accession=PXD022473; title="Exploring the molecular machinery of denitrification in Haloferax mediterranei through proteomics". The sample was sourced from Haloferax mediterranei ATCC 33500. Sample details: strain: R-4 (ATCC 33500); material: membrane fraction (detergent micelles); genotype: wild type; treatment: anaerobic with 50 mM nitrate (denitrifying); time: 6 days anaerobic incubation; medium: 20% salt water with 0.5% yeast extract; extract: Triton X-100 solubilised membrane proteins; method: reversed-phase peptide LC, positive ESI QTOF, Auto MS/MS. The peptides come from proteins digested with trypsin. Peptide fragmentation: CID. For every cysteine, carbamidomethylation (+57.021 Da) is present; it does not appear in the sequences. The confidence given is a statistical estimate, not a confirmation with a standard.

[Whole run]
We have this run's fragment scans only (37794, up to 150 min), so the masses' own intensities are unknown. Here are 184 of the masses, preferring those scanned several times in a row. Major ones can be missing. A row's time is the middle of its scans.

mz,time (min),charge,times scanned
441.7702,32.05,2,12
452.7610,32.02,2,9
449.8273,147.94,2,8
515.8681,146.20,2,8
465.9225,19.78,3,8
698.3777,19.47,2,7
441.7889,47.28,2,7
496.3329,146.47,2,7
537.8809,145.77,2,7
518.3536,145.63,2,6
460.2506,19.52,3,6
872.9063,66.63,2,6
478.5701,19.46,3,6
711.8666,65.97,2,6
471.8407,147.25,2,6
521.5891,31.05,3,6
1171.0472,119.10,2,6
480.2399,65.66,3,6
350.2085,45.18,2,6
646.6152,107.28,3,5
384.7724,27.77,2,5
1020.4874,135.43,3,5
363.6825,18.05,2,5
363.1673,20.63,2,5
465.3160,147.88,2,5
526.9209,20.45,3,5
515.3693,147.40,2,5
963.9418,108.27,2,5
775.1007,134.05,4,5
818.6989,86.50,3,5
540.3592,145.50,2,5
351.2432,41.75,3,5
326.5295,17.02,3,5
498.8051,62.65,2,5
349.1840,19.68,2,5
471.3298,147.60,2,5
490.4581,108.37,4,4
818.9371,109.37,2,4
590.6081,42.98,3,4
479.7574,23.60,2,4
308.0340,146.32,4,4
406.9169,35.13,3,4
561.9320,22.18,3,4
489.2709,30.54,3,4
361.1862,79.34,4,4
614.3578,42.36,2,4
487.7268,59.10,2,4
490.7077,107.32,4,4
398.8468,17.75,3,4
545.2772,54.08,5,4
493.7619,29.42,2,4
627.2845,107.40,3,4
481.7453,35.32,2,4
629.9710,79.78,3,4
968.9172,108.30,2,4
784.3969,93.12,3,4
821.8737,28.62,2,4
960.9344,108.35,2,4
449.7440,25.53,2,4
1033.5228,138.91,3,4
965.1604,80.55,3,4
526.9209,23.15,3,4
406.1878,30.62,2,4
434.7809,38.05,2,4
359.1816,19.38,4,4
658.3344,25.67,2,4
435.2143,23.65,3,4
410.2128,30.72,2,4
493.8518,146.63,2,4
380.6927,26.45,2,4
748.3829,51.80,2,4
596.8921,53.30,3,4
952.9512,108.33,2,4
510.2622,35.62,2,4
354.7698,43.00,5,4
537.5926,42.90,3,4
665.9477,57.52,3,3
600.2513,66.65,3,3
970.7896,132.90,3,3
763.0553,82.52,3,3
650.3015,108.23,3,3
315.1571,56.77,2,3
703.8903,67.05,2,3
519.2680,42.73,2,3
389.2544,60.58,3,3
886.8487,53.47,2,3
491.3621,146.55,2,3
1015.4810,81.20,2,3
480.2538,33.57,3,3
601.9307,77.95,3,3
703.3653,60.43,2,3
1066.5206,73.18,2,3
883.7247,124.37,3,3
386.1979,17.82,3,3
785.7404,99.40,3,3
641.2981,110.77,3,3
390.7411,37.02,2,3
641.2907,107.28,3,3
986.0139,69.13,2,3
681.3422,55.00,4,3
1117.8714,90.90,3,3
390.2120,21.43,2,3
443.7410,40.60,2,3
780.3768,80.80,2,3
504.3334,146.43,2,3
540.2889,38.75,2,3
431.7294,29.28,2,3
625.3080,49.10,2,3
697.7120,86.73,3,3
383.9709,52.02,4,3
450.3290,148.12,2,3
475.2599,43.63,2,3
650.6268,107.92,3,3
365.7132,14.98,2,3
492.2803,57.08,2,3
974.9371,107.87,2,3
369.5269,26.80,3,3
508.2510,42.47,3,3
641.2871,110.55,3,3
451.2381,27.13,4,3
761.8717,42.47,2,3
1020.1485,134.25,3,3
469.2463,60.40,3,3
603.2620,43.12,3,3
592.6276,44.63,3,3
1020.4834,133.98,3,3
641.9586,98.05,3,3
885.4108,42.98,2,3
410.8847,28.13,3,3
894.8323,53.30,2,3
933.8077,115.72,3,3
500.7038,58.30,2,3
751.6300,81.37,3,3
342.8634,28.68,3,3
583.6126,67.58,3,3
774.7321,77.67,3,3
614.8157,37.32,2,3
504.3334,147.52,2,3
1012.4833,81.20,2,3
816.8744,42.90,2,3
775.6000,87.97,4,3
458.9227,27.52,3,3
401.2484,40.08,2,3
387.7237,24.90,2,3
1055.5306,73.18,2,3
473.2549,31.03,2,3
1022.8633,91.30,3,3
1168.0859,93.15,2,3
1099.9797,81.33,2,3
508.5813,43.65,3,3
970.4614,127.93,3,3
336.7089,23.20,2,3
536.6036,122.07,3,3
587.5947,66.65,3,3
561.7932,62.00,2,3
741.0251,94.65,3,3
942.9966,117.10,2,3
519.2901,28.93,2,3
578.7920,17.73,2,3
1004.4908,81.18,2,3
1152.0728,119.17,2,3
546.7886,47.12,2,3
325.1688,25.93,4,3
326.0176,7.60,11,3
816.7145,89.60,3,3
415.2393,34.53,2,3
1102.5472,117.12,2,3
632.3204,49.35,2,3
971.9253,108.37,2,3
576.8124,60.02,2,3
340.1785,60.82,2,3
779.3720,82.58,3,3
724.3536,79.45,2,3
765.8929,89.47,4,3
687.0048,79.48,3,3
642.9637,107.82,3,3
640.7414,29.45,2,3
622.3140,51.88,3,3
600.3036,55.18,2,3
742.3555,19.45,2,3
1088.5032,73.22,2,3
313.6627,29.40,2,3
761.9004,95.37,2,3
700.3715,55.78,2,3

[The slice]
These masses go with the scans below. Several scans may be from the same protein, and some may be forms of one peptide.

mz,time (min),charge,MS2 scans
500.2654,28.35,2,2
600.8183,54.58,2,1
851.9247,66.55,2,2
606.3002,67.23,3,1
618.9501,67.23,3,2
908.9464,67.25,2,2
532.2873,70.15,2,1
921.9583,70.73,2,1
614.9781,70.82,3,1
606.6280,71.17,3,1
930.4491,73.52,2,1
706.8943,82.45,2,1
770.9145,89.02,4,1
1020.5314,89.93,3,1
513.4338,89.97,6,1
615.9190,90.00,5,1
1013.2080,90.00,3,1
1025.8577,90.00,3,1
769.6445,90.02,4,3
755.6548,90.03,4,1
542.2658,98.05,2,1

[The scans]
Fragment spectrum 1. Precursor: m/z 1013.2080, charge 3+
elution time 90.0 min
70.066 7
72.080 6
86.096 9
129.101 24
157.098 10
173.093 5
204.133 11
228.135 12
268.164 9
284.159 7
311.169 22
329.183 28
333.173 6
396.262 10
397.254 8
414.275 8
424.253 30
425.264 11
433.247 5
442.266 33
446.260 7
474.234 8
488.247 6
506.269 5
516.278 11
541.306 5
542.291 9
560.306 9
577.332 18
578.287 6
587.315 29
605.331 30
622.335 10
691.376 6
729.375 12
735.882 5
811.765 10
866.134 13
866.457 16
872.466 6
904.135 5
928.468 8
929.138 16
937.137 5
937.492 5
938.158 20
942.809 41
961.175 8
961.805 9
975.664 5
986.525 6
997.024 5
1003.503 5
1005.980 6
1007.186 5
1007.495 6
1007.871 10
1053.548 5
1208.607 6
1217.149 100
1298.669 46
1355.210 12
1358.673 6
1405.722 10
Plausible peptides:
1. GVATLYPETIHIVTLADTGVEKPADLEGK (fairly high, 90%)
Source protein: C4-dicarboxylate ABC transporter substrate-binding protein (imp, I3R8S8)
Ions assigned: 70.066: imm. P; 72.080: imm. V; 86.096: imm. L/I; 129.101: a2; 157.098: b2; 173.093: int(AT); 204.133: y2; 228.135: b3; 311.169: b4-18; 329.183: b4; 333.173: y3; 424.253: b5-18; 442.266: b5; 446.260: y4; 577.332: a6; 578.287: int(PETIH); 587.315: b6-18; 605.331: b6; 622.335: y12^2+; 691.376: int(PETIHI); 729.375: y7; 937.492: y26^3+; 961.175: y27^3+; 986.525: y9; 997.024: y19^2+; 1007.186: p-18^3+; 1217.149: y23^2+; 1298.669: y24^2+; 1355.210: y25^2+; 1358.673: y13; 1405.722: y26^2+

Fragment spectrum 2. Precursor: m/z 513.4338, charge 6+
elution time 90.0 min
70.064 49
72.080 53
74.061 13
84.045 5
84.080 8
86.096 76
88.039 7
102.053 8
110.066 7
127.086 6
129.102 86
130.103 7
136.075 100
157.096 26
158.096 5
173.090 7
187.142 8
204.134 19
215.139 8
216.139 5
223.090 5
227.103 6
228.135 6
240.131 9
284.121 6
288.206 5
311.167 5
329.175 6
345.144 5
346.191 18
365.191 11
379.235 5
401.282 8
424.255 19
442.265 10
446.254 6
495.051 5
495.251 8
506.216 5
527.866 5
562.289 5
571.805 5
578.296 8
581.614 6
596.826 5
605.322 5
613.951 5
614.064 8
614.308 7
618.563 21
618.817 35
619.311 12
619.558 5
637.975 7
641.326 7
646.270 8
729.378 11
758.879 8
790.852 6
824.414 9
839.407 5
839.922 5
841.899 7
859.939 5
Plausible peptides:
1. GVATLYPETIHIVTLADTGVEKPADLEGK and a calcium ion in place of two protons (+37.947 Da), position not fixed by the fragments (low, 40%)
2. something unlisted (low, 60%)
Source protein: C4-dicarboxylate ABC transporter substrate-binding protein (imp, I3R8S8), if the peptide is right
Ions assigned: 70.064: imm. P; 72.080: imm. V; 74.061: y1^2+; 84.045: imm. E-18; 84.080: imm. K-17; 86.096: imm. L/I; 88.039: imm. D; 129.102: a2; 136.075: imm. Y; 157.096: b2; 173.090: int(AT); 187.142: int(TL-28); 204.134: y2; 215.139: int(TL); 227.103: int(PE); 228.135: b3; 284.121: int(PAD); 311.167: b4-18; 365.191: y7^2+; 424.255: b5-18; 442.265: b5; 446.254: y4; 571.805: y11^2+; 605.322: b6; 614.308: y6-18; 729.378: y7; 824.414: y23^3+

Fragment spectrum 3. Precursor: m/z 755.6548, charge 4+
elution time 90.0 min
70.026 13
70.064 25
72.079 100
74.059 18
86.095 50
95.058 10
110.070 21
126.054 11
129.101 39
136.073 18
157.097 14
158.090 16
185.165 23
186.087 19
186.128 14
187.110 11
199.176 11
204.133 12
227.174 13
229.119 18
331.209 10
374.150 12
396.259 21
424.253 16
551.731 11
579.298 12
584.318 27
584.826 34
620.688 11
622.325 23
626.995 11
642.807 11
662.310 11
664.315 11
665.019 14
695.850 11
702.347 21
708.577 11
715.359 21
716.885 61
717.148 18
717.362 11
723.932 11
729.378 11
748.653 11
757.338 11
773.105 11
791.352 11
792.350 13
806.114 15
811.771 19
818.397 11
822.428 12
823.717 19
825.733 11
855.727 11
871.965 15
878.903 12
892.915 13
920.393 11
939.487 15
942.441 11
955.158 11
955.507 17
Plausible peptides:
1. GVATLYPET[Dehydrated]IHIVTLADTGVEKPADLEGK (very low, 15%)
2. GVATLYPE[Dehydrated]TIHIVTLADTGVEKPADLEGK (very low, 10%)
3. GVAT[Dehydrated]LYPETIHIVTLADTGVEKPADLEGK (very low, 10%)
4. something unlisted (medium, 65%)
These differ only in where the modification sits.
Source protein: C4-dicarboxylate ABC transporter substrate-binding protein (imp, I3R8S8), if the peptide is right
Ions assigned (best match): 70.064: imm. P; 72.079: imm. V; 74.059: y1^2+; 86.095: imm. L/I; 110.070: imm. H; 129.101: a2; 136.073: imm. Y; 157.097: b2; 158.090: y3-18^2+; 187.110: y2-17; 204.133: y2; 229.119: int(VE); 424.253: b5-18; 622.325: y12^2+; 665.019: y19^3+; 715.359: y14^2+; 729.378: y7; 822.428: y16^2+; 871.965: y17^2+; 939.487: b18^2+; 955.158: y27^3+

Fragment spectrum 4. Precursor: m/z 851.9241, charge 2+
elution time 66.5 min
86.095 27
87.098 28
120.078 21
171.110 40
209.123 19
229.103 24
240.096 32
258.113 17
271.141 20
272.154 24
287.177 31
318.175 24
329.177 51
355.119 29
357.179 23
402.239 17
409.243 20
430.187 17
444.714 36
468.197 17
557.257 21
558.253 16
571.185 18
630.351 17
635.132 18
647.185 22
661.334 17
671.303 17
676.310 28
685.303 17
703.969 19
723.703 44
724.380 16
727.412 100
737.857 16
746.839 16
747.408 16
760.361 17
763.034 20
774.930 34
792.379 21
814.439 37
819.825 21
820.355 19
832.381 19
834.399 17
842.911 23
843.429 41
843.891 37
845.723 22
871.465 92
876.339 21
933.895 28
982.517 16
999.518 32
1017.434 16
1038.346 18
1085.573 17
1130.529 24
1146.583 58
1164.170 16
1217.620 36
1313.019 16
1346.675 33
Plausible peptides:
1. GEGIEAFQGSPVENLR (high, 99%)
Source protein: C4-dicarboxylate ABC transporter substrate-binding protein (imp, I3R8S8)
Ions assigned: 86.095: imm. L/I; 120.078: imm. F; 357.179: b4; 402.239: y3; 557.257: b6; 630.351: y5; 727.412: y6; 814.439: y7; 832.381: b8; 842.911: p-18^2+; 871.465: y8; 999.518: y9; 1146.583: y10; 1217.620: y11; 1346.675: y12

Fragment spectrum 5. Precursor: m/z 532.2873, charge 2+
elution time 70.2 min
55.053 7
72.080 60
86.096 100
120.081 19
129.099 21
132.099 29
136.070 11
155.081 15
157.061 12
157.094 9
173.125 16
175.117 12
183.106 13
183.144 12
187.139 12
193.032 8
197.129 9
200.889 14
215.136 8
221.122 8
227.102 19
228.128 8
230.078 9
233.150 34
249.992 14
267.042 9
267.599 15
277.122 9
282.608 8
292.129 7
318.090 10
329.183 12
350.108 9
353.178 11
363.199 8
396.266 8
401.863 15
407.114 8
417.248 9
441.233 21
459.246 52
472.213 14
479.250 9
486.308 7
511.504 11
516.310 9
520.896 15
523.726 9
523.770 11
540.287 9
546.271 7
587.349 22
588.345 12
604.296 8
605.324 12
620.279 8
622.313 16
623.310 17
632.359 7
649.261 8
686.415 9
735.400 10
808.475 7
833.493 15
Relative to scan 1, the neutral mass is about 1974.04 Da lighter. The peaks in common include scan 1's b2, b4 and b6.
Plausible peptides:
1. GVATLYPETI (high, 99%)
Source protein: C4-dicarboxylate ABC transporter substrate-binding protein (imp, I3R8S8)
Ions assigned: 72.080: imm. V; 86.096: imm. L/I; 132.099: y1; 157.094: b2; 215.136: y2-18; 227.102: int(PE); 233.150: y2; 329.183: b4; 441.233: y4-18; 459.246: y4; 523.770: p-17^2+; 604.296: y5-18; 605.324: b6; 622.313: y5; 735.400: y6

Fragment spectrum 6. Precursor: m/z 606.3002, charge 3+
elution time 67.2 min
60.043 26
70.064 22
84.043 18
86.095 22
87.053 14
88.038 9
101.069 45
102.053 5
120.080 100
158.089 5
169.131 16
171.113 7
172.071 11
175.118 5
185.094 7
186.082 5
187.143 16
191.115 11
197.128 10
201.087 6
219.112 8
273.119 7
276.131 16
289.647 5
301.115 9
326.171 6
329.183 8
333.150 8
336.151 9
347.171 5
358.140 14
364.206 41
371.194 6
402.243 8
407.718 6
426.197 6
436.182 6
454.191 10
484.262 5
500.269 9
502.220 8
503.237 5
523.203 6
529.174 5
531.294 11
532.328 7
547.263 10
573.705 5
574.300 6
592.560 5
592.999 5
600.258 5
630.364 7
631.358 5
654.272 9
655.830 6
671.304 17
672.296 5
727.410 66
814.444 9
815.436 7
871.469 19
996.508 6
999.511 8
Against scan 4, this peptide measures about 114.05 Da heavier. The peaks in common include that scan's y3, y5, y6, y7, y8 and y9. Moved by the same mass: that scan's b6 to 671.304 (b7 here).
Plausible peptides:
1. NGEGIEAFQGSPVENLR (high, 99%)
Source protein: C4-dicarboxylate ABC transporter substrate-binding protein (imp, I3R8S8)
Ions assigned: 60.043: imm. S; 70.064: imm. P; 84.043: imm. E-18; 86.095: imm. L/I; 120.080: imm. F; 171.113: int(GI); 172.071: b2; 175.118: y1; 185.094: int(SP); 197.128: int(PV); 201.087: int(EA); 219.112: int(AF); 273.119: a3; 301.115: b3; 326.171: int(PVE); 347.171: int(AFQ); 358.140: b4; 364.206: y6^2+; 371.194: int(GIEA); 402.243: y3; 407.718: y7^2+; 454.191: b5-17; 500.269: y9^2+; 531.294: y4; 600.258: b6; 630.364: y5; 654.272: b7-17; 671.304: b7; 727.410: y6; 814.444: y7; 871.469: y8; 999.511: y9

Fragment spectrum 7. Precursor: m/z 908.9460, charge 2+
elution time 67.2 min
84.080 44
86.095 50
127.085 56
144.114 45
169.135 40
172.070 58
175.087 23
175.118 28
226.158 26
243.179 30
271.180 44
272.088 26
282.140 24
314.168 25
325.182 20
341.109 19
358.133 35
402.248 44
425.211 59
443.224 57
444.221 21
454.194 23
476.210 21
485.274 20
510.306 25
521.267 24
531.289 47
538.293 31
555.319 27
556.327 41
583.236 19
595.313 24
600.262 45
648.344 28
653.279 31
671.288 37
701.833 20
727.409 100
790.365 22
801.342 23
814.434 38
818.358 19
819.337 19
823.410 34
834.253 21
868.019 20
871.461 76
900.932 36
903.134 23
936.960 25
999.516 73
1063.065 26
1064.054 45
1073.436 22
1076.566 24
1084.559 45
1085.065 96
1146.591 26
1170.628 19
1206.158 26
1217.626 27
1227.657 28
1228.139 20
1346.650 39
Same neutral mass as scan 6, at another charge and at about the same time. The peaks in common include that scan's b7, y1, y3, y4, y6, y7, y8 and y9.
Plausible peptides:
1. NGEGIEAFQGSPVENLR (high, 99%)
Source protein: C4-dicarboxylate ABC transporter substrate-binding protein (imp, I3R8S8)
Ions assigned: 86.095: imm. L/I; 172.070: b2; 175.118: y1; 271.180: y2-17; 314.168: int(IEA); 341.109: b4-17; 358.133: b4; 402.248: y3; 454.194: b5-17; 476.210: int(EAFQ); 531.289: y4; 583.236: b6-17; 600.262: b6; 653.279: b7-18; 671.288: b7; 727.409: y6; 790.365: a8; 801.342: b8-17; 814.434: y7; 818.358: b8; 823.410: y15^2+; 871.461: y8; 999.516: y9; 1073.436: b11-17; 1146.591: y10; 1217.626: y11; 1346.650: y12

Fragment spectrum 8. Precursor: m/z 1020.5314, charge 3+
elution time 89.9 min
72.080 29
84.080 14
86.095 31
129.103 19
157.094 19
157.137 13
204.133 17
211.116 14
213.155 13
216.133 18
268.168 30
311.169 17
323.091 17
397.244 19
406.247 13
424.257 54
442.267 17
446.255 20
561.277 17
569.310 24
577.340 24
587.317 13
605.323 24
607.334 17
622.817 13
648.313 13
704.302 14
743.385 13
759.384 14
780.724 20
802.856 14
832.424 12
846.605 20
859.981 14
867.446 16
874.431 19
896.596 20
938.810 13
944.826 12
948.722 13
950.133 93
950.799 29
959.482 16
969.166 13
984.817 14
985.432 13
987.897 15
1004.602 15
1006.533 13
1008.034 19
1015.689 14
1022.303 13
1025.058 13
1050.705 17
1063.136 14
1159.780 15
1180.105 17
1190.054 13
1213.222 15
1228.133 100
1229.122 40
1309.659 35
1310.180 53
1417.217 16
Plausible peptides:
1. GVATLYPETIHIVTLADTGVEKPADLEGK with a sodium ion in place of a proton (+21.982 Da) (unlocalised) (low, 40%)
2. something unlisted (low, 60%)
Source protein: C4-dicarboxylate ABC transporter substrate-binding protein (imp, I3R8S8), if the peptide is right
Ions assigned: 72.080: imm. V; 84.080: imm. K-17; 86.095: imm. L/I; 129.103: a2; 157.094: b2; 204.133: y2; 311.169: b4-18; 424.257: b5-18; 442.267: b5; 446.255: y4; 561.277: y5; 587.317: b6-18; 605.323: b6; 759.384: b14^2+; 959.482: b18^2+; 1228.133: y23^2+; 1309.659: y24^2+

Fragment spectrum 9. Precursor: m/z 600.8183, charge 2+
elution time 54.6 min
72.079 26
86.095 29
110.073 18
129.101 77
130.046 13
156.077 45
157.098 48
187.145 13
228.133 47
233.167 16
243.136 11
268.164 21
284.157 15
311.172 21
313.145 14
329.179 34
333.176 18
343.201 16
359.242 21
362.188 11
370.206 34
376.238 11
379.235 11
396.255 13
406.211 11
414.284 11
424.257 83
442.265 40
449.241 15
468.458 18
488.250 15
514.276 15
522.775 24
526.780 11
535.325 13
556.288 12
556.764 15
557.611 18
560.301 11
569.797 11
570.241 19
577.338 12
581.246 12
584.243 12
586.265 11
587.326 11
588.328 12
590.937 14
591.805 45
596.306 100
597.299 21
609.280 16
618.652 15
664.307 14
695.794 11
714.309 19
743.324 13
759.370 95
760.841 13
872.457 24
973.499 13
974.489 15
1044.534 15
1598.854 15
Compared with scan 5, the neutral mass is about 137.06 Da heavier. Recurring here: scan 5's b2 and b4. Shifted by that mass: scan 5's y2 to 370.206 (y3 here), y4 to 596.306 (y5 here), y5 to 759.370 (y6 here), y6 to 872.457 (y7 here).
Plausible peptides:
1. GVATLYPETIH (high, 99%)
Source protein: C4-dicarboxylate ABC transporter substrate-binding protein (imp, I3R8S8)
Ions assigned: 72.079: imm. V; 86.095: imm. L/I; 110.073: imm. H; 129.101: a2; 156.077: y1; 157.098: b2; 228.133: b3; 311.172: b4-18; 329.179: b4; 370.206: y3; 424.257: b5-18; 442.265: b5; 449.241: int(ATLY); 522.775: y9^2+; 587.326: b6-18; 591.805: p-18^2+; 596.306: y5; 759.370: y6; 872.457: y7; 973.499: y8; 1044.534: y9

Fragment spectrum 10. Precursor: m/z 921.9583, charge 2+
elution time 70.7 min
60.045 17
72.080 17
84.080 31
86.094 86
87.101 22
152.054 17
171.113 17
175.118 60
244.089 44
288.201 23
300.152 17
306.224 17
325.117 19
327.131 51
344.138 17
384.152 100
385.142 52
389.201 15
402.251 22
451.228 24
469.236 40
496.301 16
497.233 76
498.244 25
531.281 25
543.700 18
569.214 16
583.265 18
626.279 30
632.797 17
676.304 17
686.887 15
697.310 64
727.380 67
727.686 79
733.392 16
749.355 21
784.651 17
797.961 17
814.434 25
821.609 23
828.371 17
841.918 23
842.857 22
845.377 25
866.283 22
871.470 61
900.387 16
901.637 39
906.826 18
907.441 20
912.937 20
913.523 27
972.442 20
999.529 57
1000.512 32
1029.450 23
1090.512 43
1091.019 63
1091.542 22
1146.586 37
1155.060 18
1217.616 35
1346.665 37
Relative to scan 6, the neutral mass is about 26.02 Da heavier. The peaks in common include scan 6's y1, y3, y4, y7, y8 and y9. Shifted by that mass: scan 6's b3 to 327.131, b6 to 626.279, b7 to 697.310.
Plausible peptides:
1. [Delta:H(2)C(2)]-NGEGIEAFQGSPVENLR (fairly high, 90%)
Source protein: C4-dicarboxylate ABC transporter substrate-binding protein (imp, I3R8S8)
Ions assigned: 60.045: imm. S; 72.080: imm. V; 86.094: imm. L/I; 171.113: int(GI); 175.118: y1; 244.089: int(EN); 288.201: y2; 300.152: int(EGI); 327.131: b3; 384.152: b4; 402.251: y3; 469.236: a5; 497.233: b5; 531.281: y4; 626.279: b6; 697.310: b7; 814.434: y7; 871.470: y8; 912.937: p-18^2+; 972.442: b9; 999.529: y9; 1029.450: b10; 1146.586: y10; 1217.616: y11; 1346.665: y12

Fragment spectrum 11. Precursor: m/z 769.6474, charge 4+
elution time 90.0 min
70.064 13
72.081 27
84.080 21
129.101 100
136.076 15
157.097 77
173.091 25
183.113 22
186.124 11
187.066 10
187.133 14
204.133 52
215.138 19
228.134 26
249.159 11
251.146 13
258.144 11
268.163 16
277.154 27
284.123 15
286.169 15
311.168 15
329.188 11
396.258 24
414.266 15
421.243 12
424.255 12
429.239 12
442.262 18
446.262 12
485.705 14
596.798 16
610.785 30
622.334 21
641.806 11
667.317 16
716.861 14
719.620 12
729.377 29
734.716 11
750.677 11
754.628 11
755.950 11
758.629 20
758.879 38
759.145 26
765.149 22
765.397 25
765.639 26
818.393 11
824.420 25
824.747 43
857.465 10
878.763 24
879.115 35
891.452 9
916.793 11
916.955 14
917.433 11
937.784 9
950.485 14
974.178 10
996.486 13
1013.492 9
Plausible peptides:
1. GVATLYPETIHIVTLADTGVEKPADLEGK, carrying a calcium ion in place of two protons (+37.947 Da) at an undetermined site (low, 40%)
2. something unlisted (low, 60%)
Source protein: C4-dicarboxylate ABC transporter substrate-binding protein (imp, I3R8S8), if the peptide is right
Ions assigned: 70.064: imm. P; 72.081: imm. V; 84.080: imm. K-17; 129.101: a2; 136.076: imm. Y; 157.097: b2; 173.091: int(AT); 186.124: y2-18; 204.133: y2; 215.138: int(TL); 228.134: b3; 249.159: int(LY-28); 258.144: int(EK); 277.154: int(LY); 284.123: int(PAD); 311.168: b4-18; 329.188: b4; 424.255: b5-18; 429.239: y8^2+; 442.262: b5; 446.262: y4; 610.785: b11^2+; 622.334: y12^2+; 667.317: b12^2+; 716.861: b13^2+; 729.377: y7; 765.149: p-18^4+; 765.397: p-17^4+; 824.420: y23^3+; 824.747: y23^3+ iso1; 857.465: y8; 878.763: y24^3+; 916.955: b17^2+

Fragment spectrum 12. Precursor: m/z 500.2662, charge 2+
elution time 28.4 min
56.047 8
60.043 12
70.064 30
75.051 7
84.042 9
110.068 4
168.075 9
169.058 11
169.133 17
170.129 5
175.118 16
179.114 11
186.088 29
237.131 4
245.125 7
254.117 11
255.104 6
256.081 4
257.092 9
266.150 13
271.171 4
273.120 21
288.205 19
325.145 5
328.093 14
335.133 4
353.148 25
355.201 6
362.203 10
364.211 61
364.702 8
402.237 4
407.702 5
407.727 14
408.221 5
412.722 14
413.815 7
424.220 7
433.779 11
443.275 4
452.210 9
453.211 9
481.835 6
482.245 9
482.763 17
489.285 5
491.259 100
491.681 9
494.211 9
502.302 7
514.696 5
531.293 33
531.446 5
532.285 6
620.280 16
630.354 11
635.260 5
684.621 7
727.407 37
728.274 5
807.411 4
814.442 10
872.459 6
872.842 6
Against scan 4, this peptide measures about 703.32 Da lighter. Shared peaks include scan 4's y5, y6 and y7.
Plausible peptides:
1. QGSPVENLR (high, 99%)
Source protein: C4-dicarboxylate ABC transporter substrate-binding protein (imp, I3R8S8)
Ions assigned: 70.064: imm. P; 168.075: b2-18; 169.058: b2-17; 175.118: y1; 186.088: b2; 245.125: a3; 255.104: b3-18; 266.150: y4^2+; 273.120: b3; 288.205: y2; 353.148: b4-17; 355.201: y6-18^2+; 364.211: y6^2+; 407.727: y7^2+; 452.210: b5-17; 491.259: p-18^2+; 531.293: y4; 630.354: y5; 727.407: y6; 807.411: b8-18; 814.442: y7

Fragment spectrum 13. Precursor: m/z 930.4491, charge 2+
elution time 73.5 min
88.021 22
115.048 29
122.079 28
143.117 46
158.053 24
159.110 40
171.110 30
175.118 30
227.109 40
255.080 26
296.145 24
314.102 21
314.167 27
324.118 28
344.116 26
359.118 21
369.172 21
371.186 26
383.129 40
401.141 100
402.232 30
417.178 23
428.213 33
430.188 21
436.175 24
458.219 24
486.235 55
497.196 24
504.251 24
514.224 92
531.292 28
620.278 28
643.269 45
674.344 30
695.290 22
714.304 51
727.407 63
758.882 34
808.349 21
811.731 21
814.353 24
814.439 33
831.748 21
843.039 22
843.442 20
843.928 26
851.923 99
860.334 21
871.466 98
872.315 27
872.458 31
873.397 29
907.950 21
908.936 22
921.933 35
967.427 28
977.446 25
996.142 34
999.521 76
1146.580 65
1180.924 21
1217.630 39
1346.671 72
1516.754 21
Compared with scan 6, this peptide measures about 43.00 Da heavier. Shared peaks include scan 6's y1, y4, y6, y7, y8 and y9. Moved by the same mass: scan 6's b3 to 344.116, b4 to 401.141, b6 to 643.269, b7 to 714.304.
Plausible peptides:
1. [Carbamyl]-NGEGIEAFQGSPVENLR (medium, 80%)
2. something unlisted (very low, 20%)
Source protein: C4-dicarboxylate ABC transporter substrate-binding protein (imp, I3R8S8), if the peptide is right
Ions assigned: 158.053: b1; 175.118: y1; 344.116: b3; 383.129: b4-18; 401.141: b4; 497.196: b5-17; 514.224: b5; 531.292: y4; 643.269: b6; 714.304: b7; 727.407: y6; 758.882: y14^2+; 814.439: y7; 851.923: y16^2+; 871.466: y8; 921.933: p-17^2+; 999.521: y9; 1146.580: y10; 1217.630: y11; 1346.671: y12; 1516.754: y14

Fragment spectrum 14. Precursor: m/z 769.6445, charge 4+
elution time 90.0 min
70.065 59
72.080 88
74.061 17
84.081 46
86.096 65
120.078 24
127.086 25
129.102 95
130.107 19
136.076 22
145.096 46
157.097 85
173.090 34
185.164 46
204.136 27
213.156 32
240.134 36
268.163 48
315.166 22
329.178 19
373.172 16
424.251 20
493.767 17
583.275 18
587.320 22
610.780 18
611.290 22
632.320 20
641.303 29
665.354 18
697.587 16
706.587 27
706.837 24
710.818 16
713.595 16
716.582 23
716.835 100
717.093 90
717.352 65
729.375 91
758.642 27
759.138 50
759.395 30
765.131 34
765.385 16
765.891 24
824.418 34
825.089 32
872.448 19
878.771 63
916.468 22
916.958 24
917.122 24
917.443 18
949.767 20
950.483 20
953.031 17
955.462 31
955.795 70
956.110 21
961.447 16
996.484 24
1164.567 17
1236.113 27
Plausible peptides:
1. GVATLYPETIHIVTLADTGVEKPADLEGK with a calcium ion in place of two protons (+37.947 Da); the site is not settled (low, 40%)
2. something unlisted (low, 60%)
Source protein: C4-dicarboxylate ABC transporter substrate-binding protein (imp, I3R8S8), if the peptide is right
Ions assigned: 70.065: imm. P; 72.080: imm. V; 74.061: y1^2+; 84.081: imm. K-17; 86.096: imm. L/I; 129.102: a2; 136.076: imm. Y; 145.096: int(AT-28); 157.097: b2; 173.090: int(AT); 204.136: y2; 315.166: y3-18; 329.178: b4; 373.172: int(DTGV); 424.251: b5-18; 493.767: y9^2+; 583.275: int(PADLEG); 587.320: b6-18; 610.780: b11^2+; 632.320: y6; 706.837: y14-17^2+; 729.375: y7; 765.131: p-18^4+; 765.385: p-17^4+; 824.418: y23^3+; 878.771: y24^3+; 916.468: y25^3+; 916.958: b17^2+; 1236.113: y23^2+

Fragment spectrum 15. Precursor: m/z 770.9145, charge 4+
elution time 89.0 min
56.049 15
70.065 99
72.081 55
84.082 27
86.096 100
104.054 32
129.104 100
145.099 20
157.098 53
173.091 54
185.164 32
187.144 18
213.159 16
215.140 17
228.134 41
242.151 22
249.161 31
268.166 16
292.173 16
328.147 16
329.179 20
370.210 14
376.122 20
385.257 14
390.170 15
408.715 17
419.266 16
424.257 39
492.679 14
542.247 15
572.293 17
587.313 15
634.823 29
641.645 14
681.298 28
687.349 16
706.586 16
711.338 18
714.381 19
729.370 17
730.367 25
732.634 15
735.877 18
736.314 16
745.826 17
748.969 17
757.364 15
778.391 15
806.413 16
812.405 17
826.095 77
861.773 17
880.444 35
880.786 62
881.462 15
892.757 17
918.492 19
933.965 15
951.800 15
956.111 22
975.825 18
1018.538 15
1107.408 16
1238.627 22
Plausible peptides:
1. GVATLYPETIHIVTLADTGVEK[Carbamyl]PADLEGK (very low, 25%)
2. GVATLYPETIHIVTLADTGVEKPADLEGK[Carbamyl] (very low, 10%)
3. something unlisted (medium, 65%)
These differ only in where the modification sits.
Source protein: C4-dicarboxylate ABC transporter substrate-binding protein (imp, I3R8S8), if the peptide is right
Ions assigned (best match): 70.065: imm. P; 72.081: imm. V; 86.096: imm. L/I; 129.104: a2; 157.098: b2; 173.091: int(AT); 185.164: int(IV-28); 213.159: int(IV); 228.134: b3; 328.147: int(PET); 329.179: b4; 424.257: b5-18; 587.313: b6-18; 634.823: y12-18^2+; 729.370: y7; 826.095: y23^3+; 880.444: y24^3+; 880.786: y24^3+ iso1; 1018.538: y19^2+; 1238.627: y23^2+

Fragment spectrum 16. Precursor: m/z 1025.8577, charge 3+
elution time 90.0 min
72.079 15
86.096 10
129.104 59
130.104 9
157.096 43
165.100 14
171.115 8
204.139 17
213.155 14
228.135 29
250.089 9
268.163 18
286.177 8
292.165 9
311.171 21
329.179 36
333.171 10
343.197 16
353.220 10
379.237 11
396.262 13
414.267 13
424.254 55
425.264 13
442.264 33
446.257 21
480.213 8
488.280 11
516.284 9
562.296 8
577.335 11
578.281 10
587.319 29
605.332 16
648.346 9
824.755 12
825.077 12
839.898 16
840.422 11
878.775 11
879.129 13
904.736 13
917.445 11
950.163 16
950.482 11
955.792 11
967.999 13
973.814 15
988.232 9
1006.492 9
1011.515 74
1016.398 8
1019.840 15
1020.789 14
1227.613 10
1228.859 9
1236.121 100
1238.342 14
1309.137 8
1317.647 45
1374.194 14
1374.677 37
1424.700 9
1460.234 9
Plausible peptides:
1. GVATLYPETIHIVTLADTGVEKPADLEGK and a calcium ion in place of two protons (+37.947 Da), position not fixed by the fragments (low, 40%)
2. something unlisted (low, 60%)
Source protein: C4-dicarboxylate ABC transporter substrate-binding protein (imp, I3R8S8), if the peptide is right
Ions assigned: 72.079: imm. V; 86.096: imm. L/I; 129.104: a2; 157.096: b2; 228.135: b3; 268.163: int(ATL-18); 286.177: int(ATL); 311.171: b4-18; 329.179: b4; 333.171: y3; 414.267: a5; 424.254: b5-18; 442.264: b5; 446.257: y4; 577.335: a6; 587.319: b6-18; 605.332: b6; 648.346: b12^2+; 1019.840: p-18^3+; 1227.613: y23-17^2+; 1236.121: y23^2+; 1309.137: y24-17^2+; 1317.647: y24^2+; 1374.194: y25^2+; 1424.700: y26^2+; 1460.234: y27^2+

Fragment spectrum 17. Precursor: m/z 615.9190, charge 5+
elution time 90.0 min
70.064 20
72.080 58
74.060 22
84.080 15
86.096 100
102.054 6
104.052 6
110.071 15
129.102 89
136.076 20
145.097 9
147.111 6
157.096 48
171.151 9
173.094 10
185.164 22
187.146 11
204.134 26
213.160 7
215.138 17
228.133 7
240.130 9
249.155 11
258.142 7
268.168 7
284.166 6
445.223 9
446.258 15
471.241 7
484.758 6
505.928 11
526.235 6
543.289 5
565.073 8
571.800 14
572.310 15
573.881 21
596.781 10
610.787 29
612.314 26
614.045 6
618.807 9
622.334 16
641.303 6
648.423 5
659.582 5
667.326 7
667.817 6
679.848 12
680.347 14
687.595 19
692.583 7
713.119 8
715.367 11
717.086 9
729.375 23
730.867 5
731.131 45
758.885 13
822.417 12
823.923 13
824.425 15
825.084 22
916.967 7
Against scan 1, this peptide measures about 37.96 Da heavier. Recurring here: that scan's b2, b3, y2, y4, y7 and y12^2+.
Plausible peptides:
1. GVATLYPETIHIVTLADTGVEKPADLEGK with a calcium ion in place of two protons (+37.947 Da); the site is not settled (fairly high, 90%)
Source protein: C4-dicarboxylate ABC transporter substrate-binding protein (imp, I3R8S8)
Ions assigned: 70.064: imm. P; 72.080: imm. V; 74.060: y1^2+; 84.080: imm. K-17; 86.096: imm. L/I; 102.054: imm. E; 110.071: imm. H; 129.102: a2; 136.076: imm. Y; 147.111: y1; 157.096: b2; 185.164: int(IV-28); 204.134: y2; 213.160: int(IV); 215.138: int(TL); 228.133: b3; 258.142: int(EK); 446.258: y4; 484.758: y9-18^2+; 543.289: y10^2+; 571.800: y11^2+; 610.787: b11^2+; 612.314: p-18^5+; 622.334: y12^2+; 667.326: b12^2+; 679.848: y13^2+; 680.347: y13^2+ iso1; 715.367: y14^2+; 729.375: y7; 822.417: y16^2+; 823.923: b15^2+; 824.425: y23^3+; 916.967: b17^2+

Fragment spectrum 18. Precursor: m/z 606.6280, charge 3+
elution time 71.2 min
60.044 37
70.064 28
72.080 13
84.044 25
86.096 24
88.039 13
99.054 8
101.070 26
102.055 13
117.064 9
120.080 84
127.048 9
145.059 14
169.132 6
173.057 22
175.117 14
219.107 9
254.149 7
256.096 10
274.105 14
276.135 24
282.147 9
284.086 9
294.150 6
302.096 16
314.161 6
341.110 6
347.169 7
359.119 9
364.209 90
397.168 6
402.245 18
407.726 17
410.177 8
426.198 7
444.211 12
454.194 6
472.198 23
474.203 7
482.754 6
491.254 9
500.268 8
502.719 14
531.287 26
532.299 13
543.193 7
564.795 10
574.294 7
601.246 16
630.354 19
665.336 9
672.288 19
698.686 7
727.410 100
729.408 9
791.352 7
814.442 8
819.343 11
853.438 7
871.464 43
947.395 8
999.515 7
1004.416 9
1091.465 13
Relative to scan 6, the neutral mass is about 0.98 Da heavier. The peaks in common include that scan's y5, y6, y6^2+, y7, y7^2+, y8, y9 and y9^2+. Moved by the same mass: scan 6's b2 to 173.057, b3 to 302.096, b4 to 359.119, b6 to 601.246, b7 to 672.288.
Plausible peptides:
1. N[Deamidated]GEGIEAFQGSPVENLR (high, 99%)
Source protein: C4-dicarboxylate ABC transporter substrate-binding protein (imp, I3R8S8)
Ions assigned: 60.044: imm. S; 70.064: imm. P; 72.080: imm. V; 84.044: imm. E-18; 86.096: imm. L/I; 88.039: a1; 101.070: imm. Q; 102.055: imm. E; 120.080: imm. F; 145.059: a2; 173.057: b2; 175.117: y1; 274.105: a3; 276.135: int(FQ); 284.086: b3-18; 302.096: b3; 341.110: b4-18; 347.169: int(AFQ); 359.119: b4; 364.209: y6^2+; 402.245: y3; 407.726: y7^2+; 444.211: a5; 454.194: b5-18; 472.198: b5; 491.254: y9-18^2+; 500.268: y9^2+; 531.287: y4; 564.795: y10-18^2+; 601.246: b6; 630.354: y5; 665.336: y12-17^2+; 672.288: b7; 727.410: y6; 791.352: a8; 814.442: y7; 819.343: b8; 853.438: y8-18; 871.464: y8; 947.395: b9; 999.515: y9; 1004.416: b10; 1091.465: b11

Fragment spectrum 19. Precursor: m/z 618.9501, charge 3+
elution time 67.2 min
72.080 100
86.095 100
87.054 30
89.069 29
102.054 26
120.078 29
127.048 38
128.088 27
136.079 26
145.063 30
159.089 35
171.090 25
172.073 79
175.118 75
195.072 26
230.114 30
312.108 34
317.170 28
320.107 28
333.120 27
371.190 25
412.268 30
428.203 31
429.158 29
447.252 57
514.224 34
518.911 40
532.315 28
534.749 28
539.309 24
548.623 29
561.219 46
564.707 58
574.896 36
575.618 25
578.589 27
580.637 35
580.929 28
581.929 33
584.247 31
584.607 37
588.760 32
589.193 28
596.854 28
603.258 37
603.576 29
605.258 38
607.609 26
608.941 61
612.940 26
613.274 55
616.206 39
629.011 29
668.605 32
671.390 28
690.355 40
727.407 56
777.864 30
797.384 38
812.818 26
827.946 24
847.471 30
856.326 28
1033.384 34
Plausible peptides:
1. NGEGIEAFQGSPVENLR + a calcium ion in place of two protons (+37.947 Da) (site open) (very low, 30%)
2. something unlisted (medium, 70%)
Source protein: C4-dicarboxylate ABC transporter substrate-binding protein (imp, I3R8S8), if the peptide is right
Ions assigned: 72.080: imm. V; 86.095: imm. L/I; 87.054: a1; 102.054: imm. E; 120.078: imm. F; 172.073: b2; 175.118: y1; 518.911: y14^3+; 580.929: y16^3+; 612.940: p-18^3+; 613.274: p-17^3+; 727.407: y6; 777.864: y14^2+; 856.326: b8

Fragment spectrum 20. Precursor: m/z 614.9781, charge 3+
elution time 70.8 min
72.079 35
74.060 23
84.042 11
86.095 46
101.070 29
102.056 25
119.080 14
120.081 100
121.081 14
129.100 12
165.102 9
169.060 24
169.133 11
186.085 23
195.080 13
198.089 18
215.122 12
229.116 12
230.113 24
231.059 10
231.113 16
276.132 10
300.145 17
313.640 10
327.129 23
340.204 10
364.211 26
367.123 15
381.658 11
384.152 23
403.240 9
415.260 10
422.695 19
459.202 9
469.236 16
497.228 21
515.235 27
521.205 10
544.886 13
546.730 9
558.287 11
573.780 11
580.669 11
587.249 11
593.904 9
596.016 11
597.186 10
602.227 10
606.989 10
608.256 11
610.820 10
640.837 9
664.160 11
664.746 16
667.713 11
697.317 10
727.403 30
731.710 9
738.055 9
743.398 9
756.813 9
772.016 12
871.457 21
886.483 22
Plausible peptides:
1. [Delta:H(2)C(2)]-NGEGIEAFQGSPVENLR (very low, 35%)
2. something unlisted (medium, 65%)
Source protein: C4-dicarboxylate ABC transporter substrate-binding protein (imp, I3R8S8), if the peptide is right
Ions assigned: 72.079: imm. V; 86.095: imm. L/I; 101.070: imm. Q; 102.056: imm. E; 120.081: imm. F; 198.089: b2; 327.129: b3; 364.211: y6^2+; 367.123: b4-17; 384.152: b4; 469.236: a5; 497.228: b5; 608.256: b6-18; 697.317: b7; 727.403: y6; 871.457: y8

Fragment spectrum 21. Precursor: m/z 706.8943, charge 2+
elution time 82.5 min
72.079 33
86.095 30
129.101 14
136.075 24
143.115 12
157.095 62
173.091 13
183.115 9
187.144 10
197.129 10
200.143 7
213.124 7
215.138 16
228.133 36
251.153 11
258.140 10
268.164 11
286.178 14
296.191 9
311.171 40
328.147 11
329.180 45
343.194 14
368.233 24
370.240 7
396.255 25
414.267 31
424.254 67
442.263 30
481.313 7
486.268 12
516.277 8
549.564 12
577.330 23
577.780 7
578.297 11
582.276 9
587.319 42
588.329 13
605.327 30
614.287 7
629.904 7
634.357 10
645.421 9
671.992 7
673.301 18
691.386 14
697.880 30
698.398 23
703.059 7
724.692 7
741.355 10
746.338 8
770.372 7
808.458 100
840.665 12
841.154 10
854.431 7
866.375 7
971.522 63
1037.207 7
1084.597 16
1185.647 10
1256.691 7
Against scan 9, the neutral mass is about 212.15 Da heavier. Recurring here: that scan's b2, b3, b4 and b5. Moved by the same mass: that scan's y1 to 368.233 (y3 here), y5 to 808.458 (y7 here), y6 to 971.522 (y8 here), y7 to 1084.597 (y9 here), y8 to 1185.647 (y10 here).
Plausible peptides:
1. GVATLYPETIHIV (high, 99%)
Source protein: C4-dicarboxylate ABC transporter substrate-binding protein (imp, I3R8S8)
Ions assigned: 72.079: imm. V; 86.095: imm. L/I; 129.101: a2; 136.075: imm. Y; 157.095: b2; 173.091: int(AT); 187.144: int(TL-28); 197.129: int(TL-18); 215.138: int(TL); 228.133: b3; 311.171: b4-18; 328.147: int(PET); 329.180: b4; 368.233: y3; 414.267: a5; 424.254: b5-18; 442.263: b5; 481.313: y4; 486.268: y8^2+; 577.330: a6; 587.319: b6-18; 605.327: b6; 697.880: p-18^2+; 808.458: y7; 971.522: y8; 1084.597: y9; 1185.647: y10; 1256.691: y11

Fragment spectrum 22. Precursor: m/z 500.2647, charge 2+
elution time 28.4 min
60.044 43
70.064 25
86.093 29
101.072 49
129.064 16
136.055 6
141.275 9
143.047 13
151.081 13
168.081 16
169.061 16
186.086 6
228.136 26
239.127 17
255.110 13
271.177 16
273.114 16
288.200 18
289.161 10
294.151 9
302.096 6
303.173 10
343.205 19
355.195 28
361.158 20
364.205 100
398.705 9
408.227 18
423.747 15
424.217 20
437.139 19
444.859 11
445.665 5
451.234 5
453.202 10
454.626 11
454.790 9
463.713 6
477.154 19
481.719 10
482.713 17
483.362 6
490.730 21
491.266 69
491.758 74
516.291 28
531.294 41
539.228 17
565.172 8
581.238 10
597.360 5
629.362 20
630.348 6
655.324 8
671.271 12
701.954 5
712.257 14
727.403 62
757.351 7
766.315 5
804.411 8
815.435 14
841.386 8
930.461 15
Same precursor as scan 12 and at about the same time. The peaks in common include scan 12's b2, b3, y2, y4, y5, y6 and y6^2+.
Plausible peptides:
1. QGSPVENLR (fairly high, 95%)
Source protein: C4-dicarboxylate ABC transporter substrate-binding protein (imp, I3R8S8)
Ions assigned: 60.044: imm. S; 70.064: imm. P; 86.093: imm. L/I; 101.072: a1; 169.061: b2-17; 186.086: b2; 255.110: b3-18; 271.177: y2-17; 273.114: b3; 288.200: y2; 355.195: y6-18^2+; 364.205: y6^2+; 451.234: b5-18; 531.294: y4; 630.348: y5; 727.403: y6

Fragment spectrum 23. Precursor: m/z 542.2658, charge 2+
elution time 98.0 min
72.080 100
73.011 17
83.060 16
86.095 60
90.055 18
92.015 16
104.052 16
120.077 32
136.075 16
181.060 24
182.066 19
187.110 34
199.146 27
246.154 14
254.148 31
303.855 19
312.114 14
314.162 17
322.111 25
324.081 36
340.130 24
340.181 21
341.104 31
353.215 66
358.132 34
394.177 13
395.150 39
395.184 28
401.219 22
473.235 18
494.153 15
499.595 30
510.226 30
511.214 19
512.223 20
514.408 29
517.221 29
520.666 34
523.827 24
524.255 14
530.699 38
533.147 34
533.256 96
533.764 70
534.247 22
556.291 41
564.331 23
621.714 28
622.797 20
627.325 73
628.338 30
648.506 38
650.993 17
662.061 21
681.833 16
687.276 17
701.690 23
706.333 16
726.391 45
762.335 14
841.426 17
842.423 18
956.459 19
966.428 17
Plausible peptides:
1. QNDVAYFAR (high, 98%)
Source protein: C4-dicarboxylate ABC transporter substrate-binding protein (imp, I3R8S8)
Ions assigned: 72.080: imm. V; 136.075: imm. Y; 246.154: y2; 314.162: y5^2+; 340.130: b3-18; 341.104: b3-17; 358.132: b3; 510.226: b5-18; 511.214: b5-17; 533.256: p-18^2+; 556.291: y4; 627.325: y5; 726.391: y6; 841.426: y7; 842.423: y7 iso1

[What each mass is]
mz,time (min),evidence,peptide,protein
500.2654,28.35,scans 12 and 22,QGSPVENLR,imp
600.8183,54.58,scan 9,GVATLYPETIH,imp
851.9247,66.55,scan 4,GEGIEAFQGSPVENLR,imp
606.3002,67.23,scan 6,NGEGIEAFQGSPVENLR,imp
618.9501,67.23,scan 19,NGEGIEAFQGSPVENLR + a calcium ion in place of two protons (+37.947 Da) (site open) (only a guess),"imp, if the peptide is right"
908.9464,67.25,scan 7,NGEGIEAFQGSPVENLR,imp
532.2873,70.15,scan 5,GVATLYPETI,imp
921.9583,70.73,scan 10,[Delta:H(2)C(2)]-NGEGIEAFQGSPVENLR,imp
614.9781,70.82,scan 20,[Delta:H(2)C(2)]-NGEGIEAFQGSPVENLR (only a guess),"imp, if the peptide is right"
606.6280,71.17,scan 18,N[Deamidated]GEGIEAFQGSPVENLR,imp
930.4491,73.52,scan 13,[Carbamyl]-NGEGIEAFQGSPVENLR (uncertain),"imp, if the peptide is right"
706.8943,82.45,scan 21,GVATLYPETIHIV,imp
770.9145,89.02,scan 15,GVATLYPETIHIVTLADTGVEK[Carbamyl]PADLEGK (only a guess),"imp, if the peptide is right"
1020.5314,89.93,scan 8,GVATLYPETIHIVTLADTGVEKPADLEGK with a sodium ion in place of a proton (+21.982 Da) (unlocalised) (only a guess),"imp, if the peptide is right"
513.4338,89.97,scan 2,GVATLYPETIHIVTLADTGVEKPADLEGK with a calcium ion in place of two protons (+37.947 Da); the site is not settled (only a guess),"imp, if the peptide is right"
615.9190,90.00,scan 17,GVATLYPETIHIVTLADTGVEKPADLEGK + a calcium ion in place of two protons (+37.947 Da) (site open),imp
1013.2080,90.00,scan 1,GVATLYPETIHIVTLADTGVEKPADLEGK,imp
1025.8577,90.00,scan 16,"GVATLYPETIHIVTLADTGVEKPADLEGK, carrying a calcium ion in place of two protons (+37.947 Da) at an undetermined site (only a guess)","imp, if the peptide is right"
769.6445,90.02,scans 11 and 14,GVATLYPETIHIVTLADTGVEKPADLEGK with a calcium ion in place of two protons (+37.947 Da); the site is not settled (only a guess),"imp, if the peptide is right"
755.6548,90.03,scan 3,GVATLYPET[Dehydrated]IHIVTLADTGVEKPADLEGK (only a guess),"imp, if the peptide is right"
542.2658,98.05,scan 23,QNDVAYFAR,imp

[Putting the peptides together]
- Scans 1, 4, 5, 6, 7, 9, 10, 12, 17, 18, 21, 22 and 23: 8 peptides of C4-dicarboxylate ABC transporter substrate-binding protein (imp, I3R8S8). These scans cover residues 114-168 of its 336 residues. Scans 2, 3, 8, 11, 13, 14, 15, 16, 19 and 20 may belong here too.